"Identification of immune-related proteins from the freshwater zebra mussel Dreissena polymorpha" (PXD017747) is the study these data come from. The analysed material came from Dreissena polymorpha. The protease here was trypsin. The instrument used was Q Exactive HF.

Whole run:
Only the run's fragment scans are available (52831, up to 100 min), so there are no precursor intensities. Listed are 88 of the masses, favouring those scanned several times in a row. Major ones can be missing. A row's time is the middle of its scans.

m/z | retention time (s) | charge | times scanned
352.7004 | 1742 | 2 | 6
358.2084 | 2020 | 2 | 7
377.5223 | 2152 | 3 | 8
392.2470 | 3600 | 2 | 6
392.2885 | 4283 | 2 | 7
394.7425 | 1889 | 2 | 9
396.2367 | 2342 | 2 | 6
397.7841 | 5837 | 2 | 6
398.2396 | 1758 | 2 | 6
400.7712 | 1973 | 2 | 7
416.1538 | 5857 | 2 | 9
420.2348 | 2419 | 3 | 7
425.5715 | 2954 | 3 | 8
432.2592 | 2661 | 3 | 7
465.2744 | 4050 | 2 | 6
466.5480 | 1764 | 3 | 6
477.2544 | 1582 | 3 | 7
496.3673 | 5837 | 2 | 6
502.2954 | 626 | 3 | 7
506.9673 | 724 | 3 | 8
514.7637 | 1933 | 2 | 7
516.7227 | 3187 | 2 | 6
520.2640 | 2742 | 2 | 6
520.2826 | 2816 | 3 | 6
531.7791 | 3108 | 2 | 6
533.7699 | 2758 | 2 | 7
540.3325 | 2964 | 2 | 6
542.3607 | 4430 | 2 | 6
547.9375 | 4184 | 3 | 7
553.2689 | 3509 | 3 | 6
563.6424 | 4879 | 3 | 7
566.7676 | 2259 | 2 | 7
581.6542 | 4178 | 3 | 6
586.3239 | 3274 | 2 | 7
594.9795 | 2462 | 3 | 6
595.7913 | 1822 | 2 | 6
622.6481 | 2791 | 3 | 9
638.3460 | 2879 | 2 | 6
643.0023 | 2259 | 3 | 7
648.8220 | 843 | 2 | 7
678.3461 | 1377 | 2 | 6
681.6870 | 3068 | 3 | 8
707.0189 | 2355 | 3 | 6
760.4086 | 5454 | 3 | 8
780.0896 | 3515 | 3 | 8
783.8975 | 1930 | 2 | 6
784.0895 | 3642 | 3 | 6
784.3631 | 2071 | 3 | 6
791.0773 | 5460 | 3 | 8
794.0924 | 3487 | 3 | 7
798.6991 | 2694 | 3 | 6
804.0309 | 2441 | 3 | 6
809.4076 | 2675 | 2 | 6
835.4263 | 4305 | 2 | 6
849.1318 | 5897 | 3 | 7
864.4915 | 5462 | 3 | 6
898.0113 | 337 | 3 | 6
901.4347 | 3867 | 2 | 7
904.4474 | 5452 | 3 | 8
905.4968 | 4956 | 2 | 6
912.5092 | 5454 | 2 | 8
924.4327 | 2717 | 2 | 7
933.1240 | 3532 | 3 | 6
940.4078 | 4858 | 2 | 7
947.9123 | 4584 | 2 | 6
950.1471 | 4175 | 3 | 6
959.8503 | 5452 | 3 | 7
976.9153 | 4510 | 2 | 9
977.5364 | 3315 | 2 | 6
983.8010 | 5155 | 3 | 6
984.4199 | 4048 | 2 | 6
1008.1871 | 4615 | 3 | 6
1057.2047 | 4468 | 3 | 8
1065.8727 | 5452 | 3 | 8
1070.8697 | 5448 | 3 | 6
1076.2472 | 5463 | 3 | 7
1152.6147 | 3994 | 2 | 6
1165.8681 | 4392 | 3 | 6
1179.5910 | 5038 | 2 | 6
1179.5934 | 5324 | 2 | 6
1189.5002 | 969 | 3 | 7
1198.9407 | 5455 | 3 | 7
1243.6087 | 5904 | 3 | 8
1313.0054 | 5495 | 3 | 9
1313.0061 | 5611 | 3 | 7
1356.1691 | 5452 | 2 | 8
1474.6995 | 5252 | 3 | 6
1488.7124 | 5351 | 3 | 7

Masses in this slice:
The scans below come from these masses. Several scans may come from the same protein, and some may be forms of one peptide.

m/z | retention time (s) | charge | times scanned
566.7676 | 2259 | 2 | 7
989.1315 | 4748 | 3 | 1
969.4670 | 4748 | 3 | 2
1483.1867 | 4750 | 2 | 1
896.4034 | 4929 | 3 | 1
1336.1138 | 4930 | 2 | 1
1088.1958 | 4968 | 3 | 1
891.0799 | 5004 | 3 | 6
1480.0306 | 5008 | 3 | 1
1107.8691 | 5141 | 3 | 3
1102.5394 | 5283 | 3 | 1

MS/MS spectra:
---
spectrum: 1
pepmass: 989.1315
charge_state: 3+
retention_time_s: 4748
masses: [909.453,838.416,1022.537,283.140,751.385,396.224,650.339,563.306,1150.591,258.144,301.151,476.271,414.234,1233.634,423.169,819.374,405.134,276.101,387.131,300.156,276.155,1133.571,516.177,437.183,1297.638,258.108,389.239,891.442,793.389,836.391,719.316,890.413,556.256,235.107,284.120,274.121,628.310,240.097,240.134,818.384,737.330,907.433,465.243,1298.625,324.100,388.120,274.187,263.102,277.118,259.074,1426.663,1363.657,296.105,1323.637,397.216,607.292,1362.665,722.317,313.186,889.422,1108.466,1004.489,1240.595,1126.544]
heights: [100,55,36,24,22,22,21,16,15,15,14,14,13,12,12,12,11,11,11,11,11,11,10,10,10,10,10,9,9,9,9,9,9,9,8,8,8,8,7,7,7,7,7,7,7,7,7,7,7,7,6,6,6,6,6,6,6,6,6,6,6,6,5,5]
Best hit: EK[Carbamyl]LC[Carbamidomethyl]YVALDFEQEM[Oxidation]QIASTSSSLEK
Confidence: good
Other candidates: nothing close
Protein: Actin (DPMN_090958, A0A9D4QYS5)
Fragment ions:
ion	m/z
y9	909.453
y8	838.416
y10	1022.537
b2-H2O	283.140
y7	751.385
b3-H2O	396.224
y6	650.339
y5	563.306
y11	1150.591
y2-H2O	258.144
b2	301.151
y4	476.271
b3	414.234
y12-CH4SO	1233.634
int. C[Carbamidomethyl]YV	423.169
b6-NH3	819.374
int. M[Oxidation]Q	276.101
int. ALD	300.156
y2	276.155
y11-NH3	1133.571
int. LC[Carbamidomethyl]Y	437.183
y12	1297.638
int. EQ	258.108
y3	389.239
y9-H2O	891.442
b6	836.391
b5-H2O	719.316
b7-NH3	890.413
b4-H2O	556.256
int. DF-CO	235.107
int. LC[Carbamidomethyl]	274.121
int. EQ-H2O	240.097
b6-H2O	818.384
b5	737.330
b7	907.433
int. C[Carbamidomethyl]Y	324.100
int. DF	263.102
int. FE	277.118
y13	1426.663
int. C[Carbamidomethyl]Y-CO	296.105
int. QIA	313.186
b7-H2O	889.422

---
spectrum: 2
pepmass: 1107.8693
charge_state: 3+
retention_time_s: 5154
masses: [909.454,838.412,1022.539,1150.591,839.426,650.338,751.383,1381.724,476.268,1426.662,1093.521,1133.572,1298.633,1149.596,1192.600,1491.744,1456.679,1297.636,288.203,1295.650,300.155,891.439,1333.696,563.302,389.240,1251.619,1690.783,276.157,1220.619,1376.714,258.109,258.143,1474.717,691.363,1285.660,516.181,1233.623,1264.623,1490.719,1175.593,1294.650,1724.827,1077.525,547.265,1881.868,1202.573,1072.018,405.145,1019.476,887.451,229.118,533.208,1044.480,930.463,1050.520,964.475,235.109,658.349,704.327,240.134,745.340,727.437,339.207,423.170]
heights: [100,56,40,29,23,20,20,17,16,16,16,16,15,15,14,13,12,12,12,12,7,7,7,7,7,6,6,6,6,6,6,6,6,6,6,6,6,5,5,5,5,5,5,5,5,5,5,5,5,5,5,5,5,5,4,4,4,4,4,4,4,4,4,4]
Best hit: DIKEK[Carbamyl]LC[Carbamidomethyl]YVALDFEQEM[Oxidation]QIASTSSSLEK
Confidence: tentative
Other candidates: DIK[Carbamyl]EKLC[Carbamidomethyl]YVALDFEQEM[Oxidation]QIASTSSSLEK, tentative
Too few site-determining ions to place the modification firmly.
Protein: Actin (DPMN_090958, A0A9D4QYS5)
Fragment ions for the first candidate:
ion	m/z
y9	909.454
y8	838.412
y10	1022.539
y11	1150.591
y6	650.338
y7	751.383
y4	476.268
y13	1426.662
b8	1093.521
y11-NH3	1133.572
y12 isotope	1298.633
b9	1192.600
b12	1491.744
y12	1297.636
int. ALD	300.155
y9-H2O	891.439
y5	563.302
y3	389.240
y2	276.157
b11	1376.714
int. EQ	258.109
y2-H2O	258.143
b12-NH3	1474.717
y12-CH4SO	1233.623
y14-CH4SO	1490.719
b9-NH3	1175.593
b8++	547.265
y17-CH4SO	1881.868
int. QEM[Oxidation]	405.145
b2	229.118
b7	930.463
b3-H2O	339.207
int. C[Carbamidomethyl]YV	423.170

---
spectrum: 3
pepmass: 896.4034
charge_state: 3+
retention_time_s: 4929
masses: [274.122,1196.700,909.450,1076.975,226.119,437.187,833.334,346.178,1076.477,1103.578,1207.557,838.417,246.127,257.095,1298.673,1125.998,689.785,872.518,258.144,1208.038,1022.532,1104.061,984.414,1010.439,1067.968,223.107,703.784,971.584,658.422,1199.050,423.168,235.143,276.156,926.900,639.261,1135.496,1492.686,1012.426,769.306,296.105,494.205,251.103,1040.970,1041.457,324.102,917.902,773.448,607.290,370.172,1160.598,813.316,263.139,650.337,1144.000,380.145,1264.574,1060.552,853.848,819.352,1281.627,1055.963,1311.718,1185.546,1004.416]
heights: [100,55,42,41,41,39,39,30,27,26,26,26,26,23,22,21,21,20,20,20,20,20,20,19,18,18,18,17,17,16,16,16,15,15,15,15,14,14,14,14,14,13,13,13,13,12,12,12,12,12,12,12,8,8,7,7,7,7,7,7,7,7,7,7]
Compared with scan 1, this peptide measures about 278.18 Da lighter. The peaks in common include that scan's y2, y6, y8, y9 and y10.
Best hit: LC[Carbamidomethyl]YVALDFEQEMQIASTSSSLEK and a potassium ion in place of a proton (+37.956 Da), position not fixed by the fragments
Confidence: good
Other candidates: nothing close
Protein: Actin (DPMN_090958, A0A9D4QYS5)
Fragment ions:
ion	m/z
b2	274.122
y9	909.450
y19++ isotope	1076.975
b3	437.187
y19++	1076.477
y21++	1207.557
y8	838.417
a2	246.127
y20++	1125.998
y2-H2O	258.144
y10	1022.532
y17++	984.414
y19-NH3++	1067.968
y21-NH3++	1199.050
int. C[Carbamidomethyl]YV	423.168
y2	276.156
y16++	926.900
int. C[Carbamidomethyl]YVA	494.205
y18++	1040.970
y16-H2O++	917.902
b5	607.290
y6	650.337
y12	1281.627

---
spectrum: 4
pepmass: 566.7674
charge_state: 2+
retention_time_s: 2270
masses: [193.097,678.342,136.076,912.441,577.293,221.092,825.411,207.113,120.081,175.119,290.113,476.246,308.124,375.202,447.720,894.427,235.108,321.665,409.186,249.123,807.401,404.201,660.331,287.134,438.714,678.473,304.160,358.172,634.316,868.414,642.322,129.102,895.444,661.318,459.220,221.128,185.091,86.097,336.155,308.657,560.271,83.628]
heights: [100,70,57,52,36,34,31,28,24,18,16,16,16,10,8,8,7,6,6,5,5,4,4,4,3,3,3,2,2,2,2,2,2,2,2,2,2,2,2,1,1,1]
Best hit: GYSFTTTAER
Confidence: firm
Other candidates: nothing close
Protein: Actin (DPMN_090958, A0A9D4QYS5)
Fragment ions:
ion	m/z
a2	193.097
y6	678.342
Y immonium	136.076
y8	912.441
y5	577.293
b2	221.092
y7	825.411
int. SF-CO	207.113
F immonium	120.081
y1	175.119
b3-H2O	290.113
y4	476.246
b3	308.124
y3	375.202
y8-H2O++	447.720
y8-H2O	894.427
int. SF	235.108
int. FT	249.123
y7-H2O	807.401
y7-H2O++	404.201
y6-H2O	660.331
y2-NH3	287.134
y2	304.160
y3-NH3	358.172
y6-NH3	661.318
y4-NH3	459.220
int. FT-CO	221.128
int. SFT	336.155
y5-NH3	560.271

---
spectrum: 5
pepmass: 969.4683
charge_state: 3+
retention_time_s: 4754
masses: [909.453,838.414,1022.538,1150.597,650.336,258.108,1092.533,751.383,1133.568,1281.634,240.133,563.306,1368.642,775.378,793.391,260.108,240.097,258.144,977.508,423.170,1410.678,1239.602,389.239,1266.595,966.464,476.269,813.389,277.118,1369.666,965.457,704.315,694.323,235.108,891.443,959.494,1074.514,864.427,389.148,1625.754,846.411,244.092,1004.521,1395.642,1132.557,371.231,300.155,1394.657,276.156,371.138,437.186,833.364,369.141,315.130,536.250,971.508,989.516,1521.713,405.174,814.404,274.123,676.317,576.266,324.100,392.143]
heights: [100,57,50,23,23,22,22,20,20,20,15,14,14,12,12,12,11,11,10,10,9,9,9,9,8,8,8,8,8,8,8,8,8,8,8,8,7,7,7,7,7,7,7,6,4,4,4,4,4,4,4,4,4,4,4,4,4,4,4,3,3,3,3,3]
Compared with scan 1, this peptide measures about 58.99 Da lighter. The peaks in common include that scan's y4, y5, y6, y7, y8, y9, y10 and y11.
Best hit: EKLC[Carbamidomethyl]YVALDFEQEMQIASTSSSLEK
Confidence: firm
Other candidates: nothing close
Protein: Actin (DPMN_090958, A0A9D4QYS5)
Fragment ions:
ion	m/z
y9	909.453
y8	838.414
y10	1022.538
y11	1150.597
y6	650.336
int. EQ	258.108
b9	1092.533
y7	751.383
y11-NH3	1133.568
y12	1281.634
b2-H2O	240.133
y5	563.306
b11	1368.642
b6-H2O	775.378
b6	793.391
int. MQ	260.108
int. EQ-H2O	240.097
b2	258.144
b8	977.508
int. C[Carbamidomethyl]YV	423.170
y13	1410.678
b10	1239.602
y3	389.239
y4	476.269
b13++	813.389
int. FE	277.118
b5	694.323
y9-H2O	891.443
b8-H2O	959.494
b7	864.427
int. QEM	389.148
b13	1625.754
b7-H2O	846.411
y10-H2O	1004.521
b3	371.231
int. ALD	300.155
y2	276.156
int. QEM-H2O	371.138
int. LC[Carbamidomethyl]Y	437.186
int. LC[Carbamidomethyl]YV	536.250
y14-NH3	1521.713
int. FEQ	405.174
int. LC[Carbamidomethyl]	274.123
b5-H2O	676.317
int. C[Carbamidomethyl]Y	324.100
int. DFE	392.143

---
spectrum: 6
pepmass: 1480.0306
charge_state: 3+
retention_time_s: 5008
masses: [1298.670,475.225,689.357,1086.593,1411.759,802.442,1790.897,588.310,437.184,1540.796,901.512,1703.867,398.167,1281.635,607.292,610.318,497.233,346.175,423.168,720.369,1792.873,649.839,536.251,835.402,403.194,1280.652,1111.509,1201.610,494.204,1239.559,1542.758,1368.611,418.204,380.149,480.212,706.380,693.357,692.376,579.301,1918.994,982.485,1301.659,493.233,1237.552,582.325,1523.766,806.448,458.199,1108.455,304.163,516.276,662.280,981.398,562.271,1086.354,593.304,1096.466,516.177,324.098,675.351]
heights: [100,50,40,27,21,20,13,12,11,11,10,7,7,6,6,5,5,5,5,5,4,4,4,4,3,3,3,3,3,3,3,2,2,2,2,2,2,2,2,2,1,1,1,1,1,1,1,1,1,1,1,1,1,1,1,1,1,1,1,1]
Best hit: LC[Carbamidomethyl]YVALDFEQEM[Oxidation]QIASTSSSLEKSYELPDGQVITIGNER as its M+1 isotope
Confidence: tentative
Other candidates: LC[Carbamidomethyl]YVALDFEQEM[Oxidation]Q[Deamidated]IASTSSSLEKSYELPDGQVITIGNER, speculative
The extra dalton could be deamidation or an isotope peak.
Protein: Actin (DPMN_090958, A0A9D4QYS5)
Fragment ions for the first candidate:
ion	m/z
y12	1298.670
y4	475.225
y6	689.357
y10	1086.593
y13	1411.759
y7	802.442
y16	1790.897
y5	588.310
b3	437.184
y14	1540.796
y8	901.512
y15	1703.867
int. PDGQ	398.167
y12-NH3	1281.635
b5	607.292
int. PDGQVI	610.318
int. PDGQV	497.233
int. C[Carbamidomethyl]YV	423.168
b6	720.369
y32-H2O++	1792.873
y12++	649.839
b4	536.251
b7	835.402
y12-H2O	1280.652
b9	1111.509
y11	1201.610
int. C[Carbamidomethyl]YVA	494.204
b10	1239.559
b11	1368.611
y3	418.204
y13++	706.380
a6	692.376
y17	1918.994
b8	982.485
int. SYEL	493.233
y14-NH3	1523.766
y4-NH3	458.199
y2	304.163

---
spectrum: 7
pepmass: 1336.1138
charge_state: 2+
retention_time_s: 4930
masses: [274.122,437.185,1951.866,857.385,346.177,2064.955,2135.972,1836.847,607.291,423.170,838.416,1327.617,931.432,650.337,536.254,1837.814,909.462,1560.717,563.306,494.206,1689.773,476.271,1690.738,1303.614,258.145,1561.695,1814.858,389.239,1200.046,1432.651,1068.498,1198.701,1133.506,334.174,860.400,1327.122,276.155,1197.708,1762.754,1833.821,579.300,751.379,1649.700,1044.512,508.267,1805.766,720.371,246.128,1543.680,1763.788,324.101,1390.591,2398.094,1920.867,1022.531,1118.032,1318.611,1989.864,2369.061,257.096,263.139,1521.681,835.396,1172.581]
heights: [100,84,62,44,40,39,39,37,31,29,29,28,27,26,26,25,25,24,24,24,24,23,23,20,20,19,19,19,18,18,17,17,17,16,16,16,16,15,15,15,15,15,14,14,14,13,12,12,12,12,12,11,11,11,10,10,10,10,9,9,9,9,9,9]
Against scan 3, this peptide measures about 15.98 Da lighter. Shared peaks include that scan's b2, b3, b5, y2, y6, y8, y9 and y10. Moved by the same mass, divided by the ion's charge: that scan's y19++ to 1068.498, y20++ to 1118.032.
Best hit: LC[Carbamidomethyl]YVALDFEQEMQIASTSSSLEK with a sodium ion in place of a proton (+21.982 Da) (unlocalised)
Confidence: good
Other candidates: nothing close
Protein: Actin (DPMN_090958, A0A9D4QYS5)
Fragment ions:
ion	m/z
b2	274.122
b3	437.185
y17	1951.866
y18	2064.955
y19	2135.972
y16	1836.847
b5	607.291
int. C[Carbamidomethyl]YV	423.170
y8	838.416
parent-NH3++	1327.617
y6	650.337
b4	536.254
y9	909.462
y14	1560.717
y5	563.306
int. C[Carbamidomethyl]YVA	494.206
y15	1689.773
y4	476.271
y2-H2O	258.145
y3	389.239
y13	1432.651
y19++	1068.498
int. YVA	334.174
parent-H2O++	1327.122
y2	276.155
b14	1762.754
b15	1833.821
a5	579.300
y7	751.379
b13	1649.700
b6	720.371
a2	246.128
y14-NH3	1543.680
int. C[Carbamidomethyl]Y	324.101
b11	1390.591
y21	2398.094
b16	1920.867
y10	1022.531
y20++	1118.032
int. YV	263.139
b7	835.396

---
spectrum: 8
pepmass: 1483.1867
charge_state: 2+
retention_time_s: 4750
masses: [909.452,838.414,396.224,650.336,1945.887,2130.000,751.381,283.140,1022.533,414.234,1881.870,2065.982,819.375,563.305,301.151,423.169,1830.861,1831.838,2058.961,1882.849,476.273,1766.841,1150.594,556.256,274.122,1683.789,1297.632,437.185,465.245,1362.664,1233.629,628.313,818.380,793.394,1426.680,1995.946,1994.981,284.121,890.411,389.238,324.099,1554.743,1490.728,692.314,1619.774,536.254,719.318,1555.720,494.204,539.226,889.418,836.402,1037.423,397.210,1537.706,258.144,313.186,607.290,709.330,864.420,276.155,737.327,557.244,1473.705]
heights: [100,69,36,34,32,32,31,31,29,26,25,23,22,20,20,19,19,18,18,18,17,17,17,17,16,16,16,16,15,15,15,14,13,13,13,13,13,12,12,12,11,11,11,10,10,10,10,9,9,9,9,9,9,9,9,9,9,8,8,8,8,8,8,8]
The same neutral mass as scan 1, at another charge and at about the same time. The peaks in common include scan 1's y6, y7, y8, y9, y10, y11, y12 and y13.
Best hit: EK[Carbamyl]LC[Carbamidomethyl]YVALDFEQEM[Oxidation]QIASTSSSLEK
Confidence: good
Other candidates: nothing close
Protein: Actin (DPMN_090958, A0A9D4QYS5)
Fragment ions:
ion	m/z
y9	909.452
y8	838.414
b3-H2O	396.224
y6	650.336
y17	1945.887
y19	2130.000
y7	751.381
b2-H2O	283.140
y10	1022.533
b3	414.234
y17-CH4SO	1881.870
y19-CH4SO	2065.982
b6-NH3	819.375
y5	563.305
b2	301.151
int. C[Carbamidomethyl]YV	423.169
y16	1830.861
y18	2058.961
y4	476.273
y16-CH4SO	1766.841
y11	1150.594
b4-H2O	556.256
int. LC[Carbamidomethyl]	274.122
y15	1683.789
y12	1297.632
int. LC[Carbamidomethyl]Y	437.185
y12-CH4SO	1233.629
b6-H2O	818.380
y13	1426.680
b2-NH3	284.121
b7-NH3	890.411
y3	389.238
int. C[Carbamidomethyl]Y	324.099
y14	1554.743
y14-CH4SO	1490.728
y15-CH4SO	1619.774
int. LC[Carbamidomethyl]YV	536.254
b5-H2O	719.318
int. C[Carbamidomethyl]YVA	494.204
b7-H2O	889.418
b6	836.402
b3-NH3	397.210
y14-NH3	1537.706
y2-H2O	258.144
int. QIA	313.186
a5	709.330
y2	276.155
b5	737.327
b4-NH3	557.244

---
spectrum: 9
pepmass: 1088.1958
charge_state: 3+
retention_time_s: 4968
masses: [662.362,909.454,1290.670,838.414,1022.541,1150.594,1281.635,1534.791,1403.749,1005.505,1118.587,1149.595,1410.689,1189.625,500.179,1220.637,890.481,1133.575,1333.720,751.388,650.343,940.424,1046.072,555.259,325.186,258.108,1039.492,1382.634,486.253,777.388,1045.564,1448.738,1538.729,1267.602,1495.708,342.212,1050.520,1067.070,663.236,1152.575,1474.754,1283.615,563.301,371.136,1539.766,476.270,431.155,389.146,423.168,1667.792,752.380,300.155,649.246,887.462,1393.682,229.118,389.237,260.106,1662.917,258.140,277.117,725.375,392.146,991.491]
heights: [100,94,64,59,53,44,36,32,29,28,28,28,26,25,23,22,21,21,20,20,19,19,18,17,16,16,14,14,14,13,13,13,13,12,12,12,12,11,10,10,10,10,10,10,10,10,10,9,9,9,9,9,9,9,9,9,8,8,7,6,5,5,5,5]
Against scan 5, this peptide measures about 356.18 Da heavier. Shared peaks include scan 5's y6, y7, y8, y9, y10, y11, y12 and y13. Moved by the same mass, divided by the ion's charge: that scan's b5 to 1050.520 (b8 here), b6 to 1149.595 (b9 here), b9 to 1448.738 (b12 here), b13++ to 991.491 (b16++ here).
Best hit: DIKEKLC[Carbamidomethyl]YVALDFEQEMQIASTSSSLEK
Confidence: firm
Other candidates: nothing close
Protein: Actin (DPMN_090958, A0A9D4QYS5)
Fragment ions:
ion	m/z
y9	909.454
y8	838.414
y10	1022.541
y11	1150.594
y12	1281.635
y10-NH3	1005.505
b9	1149.595
y13	1410.689
b10	1220.637
y11-NH3	1133.575
b11	1333.720
y7	751.388
y6	650.343
int. EQ	258.108
b4	486.253
b12	1448.738
y14	1538.729
b8	1050.520
y5	563.301
int. QEM-H2O	371.136
y4	476.270
int. QEM	389.146
int. C[Carbamidomethyl]YV	423.168
y15	1667.792
int. ALD	300.155
b7	887.462
b2	229.118
y3	389.237
int. MQ	260.106
y2-H2O	258.140
int. FE	277.117
int. DFE	392.146
b16++	991.491

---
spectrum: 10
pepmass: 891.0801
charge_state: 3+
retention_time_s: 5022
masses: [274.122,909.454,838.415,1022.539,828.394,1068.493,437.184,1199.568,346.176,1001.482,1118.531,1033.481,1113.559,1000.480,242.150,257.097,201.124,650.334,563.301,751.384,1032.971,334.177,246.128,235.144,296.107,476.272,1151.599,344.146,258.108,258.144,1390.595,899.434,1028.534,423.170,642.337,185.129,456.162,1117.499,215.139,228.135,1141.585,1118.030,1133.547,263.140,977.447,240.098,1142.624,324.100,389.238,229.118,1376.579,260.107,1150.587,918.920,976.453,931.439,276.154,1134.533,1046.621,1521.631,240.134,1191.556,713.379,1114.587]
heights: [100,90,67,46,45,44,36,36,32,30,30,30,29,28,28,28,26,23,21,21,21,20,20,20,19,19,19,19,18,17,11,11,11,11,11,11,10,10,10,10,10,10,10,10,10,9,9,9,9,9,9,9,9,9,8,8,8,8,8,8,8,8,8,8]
Same neutral mass as scan 7, in a different charge state, but 2 min later. A modification may sit on another residue here, which would move the fragments between the two sites. Recurring here: that scan's y5, y6, y7, y8, y9, y10, y19++ and y20++.
Best hit: LC[Carbamidomethyl]YVALDFEQEMQIASTSSSLEK with a sodium ion in place of a proton (+21.982 Da); the site is not settled
Confidence: good
Other candidates: nothing close
Protein: Actin (DPMN_090958, A0A9D4QYS5)
Fragment ions:
ion	m/z
b2	274.122
y9	909.454
y8	838.415
y10	1022.539
y19++	1068.493
b3	437.184
y21++	1199.568
y18++ isotope	1033.481
int. QI	242.150
int. SL	201.124
y6	650.334
y5	563.301
y7	751.384
y18++	1032.971
int. YVA	334.177
a2	246.128
int. YV-CO	235.144
int. C[Carbamidomethyl]Y-CO	296.107
y4	476.272
int. QE	258.108
y2-H2O	258.144
b11	1390.595
int. C[Carbamidomethyl]YV	423.170
int. AL	185.129
y20++	1118.030
int. YV	263.140
int. QE-H2O	240.098
int. C[Carbamidomethyl]Y	324.100
y3	389.238
int. LD	229.118
int. MQ	260.107
y11	1150.587
y16++	918.920
y2	276.154
b12	1521.631

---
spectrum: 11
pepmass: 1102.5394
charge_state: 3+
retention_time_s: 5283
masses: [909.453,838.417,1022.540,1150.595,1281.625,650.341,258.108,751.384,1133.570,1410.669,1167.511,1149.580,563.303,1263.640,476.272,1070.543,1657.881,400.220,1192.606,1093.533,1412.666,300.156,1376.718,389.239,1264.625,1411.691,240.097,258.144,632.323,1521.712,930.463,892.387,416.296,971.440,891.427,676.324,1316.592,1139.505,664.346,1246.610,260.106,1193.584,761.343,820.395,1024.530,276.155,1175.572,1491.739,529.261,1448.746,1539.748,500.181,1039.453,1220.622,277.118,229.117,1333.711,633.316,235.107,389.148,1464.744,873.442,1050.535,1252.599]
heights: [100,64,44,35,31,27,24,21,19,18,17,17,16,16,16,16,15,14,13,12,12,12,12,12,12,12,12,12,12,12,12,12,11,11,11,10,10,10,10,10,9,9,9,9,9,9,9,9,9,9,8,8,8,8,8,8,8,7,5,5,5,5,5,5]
Against scan 9, the neutral mass is about 43.03 Da heavier. Recurring here: scan 9's y6, y7, y8, y9, y10, y11, y12 and y13. Shifted by that mass: scan 9's b8 to 1093.533, b9 to 1192.606, b10 to 1263.640, b12 to 1491.739.
Best hit: DIK[Carbamyl]EKLC[Carbamidomethyl]YVALDFEQEMQIASTSSSLEK
Confidence: good
Other candidates: nothing close
Protein: Actin (DPMN_090958, A0A9D4QYS5)
Fragment ions:
ion	m/z
y9	909.453
y8	838.417
y10	1022.540
y11	1150.595
y12	1281.625
y6	650.341
int. EQ	258.108
y7	751.384
y11-NH3	1133.570
y13	1410.669
y5	563.303
b10	1263.640
y4	476.272
b3	400.220
b9	1192.606
b8	1093.533
int. ALD	300.156
b11	1376.718
y3	389.239
y12-NH3	1264.625
int. EQ-H2O	240.097
y2-H2O	258.144
b10++	632.323
y14-NH3	1521.712
b7	930.463
b10-NH3	1246.610
int. MQ	260.106
y8-H2O	820.395
y2	276.155
b9-NH3	1175.572
b12	1491.739
b4	529.261
int. FE	277.118
b2	229.117
y6-NH3	633.316
int. QEM	389.148

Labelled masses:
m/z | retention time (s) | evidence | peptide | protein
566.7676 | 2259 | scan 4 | GYSFTTTAER | Actin (A0A9D4QYS5)
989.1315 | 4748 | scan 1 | EK[Carbamyl]LC[Carbamidomethyl]YVALDFEQEM[Oxidation]QIASTSSSLEK | Actin (A0A9D4QYS5)
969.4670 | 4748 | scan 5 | EKLC[Carbamidomethyl]YVALDFEQEMQIASTSSSLEK | Actin (A0A9D4QYS5)
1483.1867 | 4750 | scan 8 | EK[Carbamyl]LC[Carbamidomethyl]YVALDFEQEM[Oxidation]QIASTSSSLEK | Actin (A0A9D4QYS5)
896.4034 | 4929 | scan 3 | LC[Carbamidomethyl]YVALDFEQEMQIASTSSSLEK and a potassium ion in place of a proton (+37.956 Da), position not fixed by the fragments | Actin (A0A9D4QYS5)
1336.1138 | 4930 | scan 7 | LC[Carbamidomethyl]YVALDFEQEMQIASTSSSLEK and a sodium ion in place of a proton (+21.982 Da), position not fixed by the fragments | Actin (A0A9D4QYS5)
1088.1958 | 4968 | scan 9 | DIKEKLC[Carbamidomethyl]YVALDFEQEMQIASTSSSLEK | Actin (A0A9D4QYS5)
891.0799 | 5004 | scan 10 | LC[Carbamidomethyl]YVALDFEQEMQIASTSSSLEK with a sodium ion in place of a proton (+21.982 Da) (unlocalised) | Actin (A0A9D4QYS5)
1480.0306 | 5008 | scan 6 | LC[Carbamidomethyl]YVALDFEQEM[Oxidation]QIASTSSSLEKSYELPDGQVITIGNER as its M+1 isotope (uncertain) | Actin (A0A9D4QYS5)
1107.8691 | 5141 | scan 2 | DIKEK[Carbamyl]LC[Carbamidomethyl]YVALDFEQEM[Oxidation]QIASTSSSLEK (site uncertain) | Actin (A0A9D4QYS5)
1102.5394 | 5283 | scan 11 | DIK[Carbamyl]EKLC[Carbamidomethyl]YVALDFEQEMQIASTSSSLEK | Actin (A0A9D4QYS5)

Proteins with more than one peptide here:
- Scans 1, 2, 3, 4, 5, 6, 7, 8, 9, 10 and 11: 5 peptides of Actin (DPMN_090958, A0A9D4QYS5). These scans cover residues 198-207 and 212-255 of its 376 residues.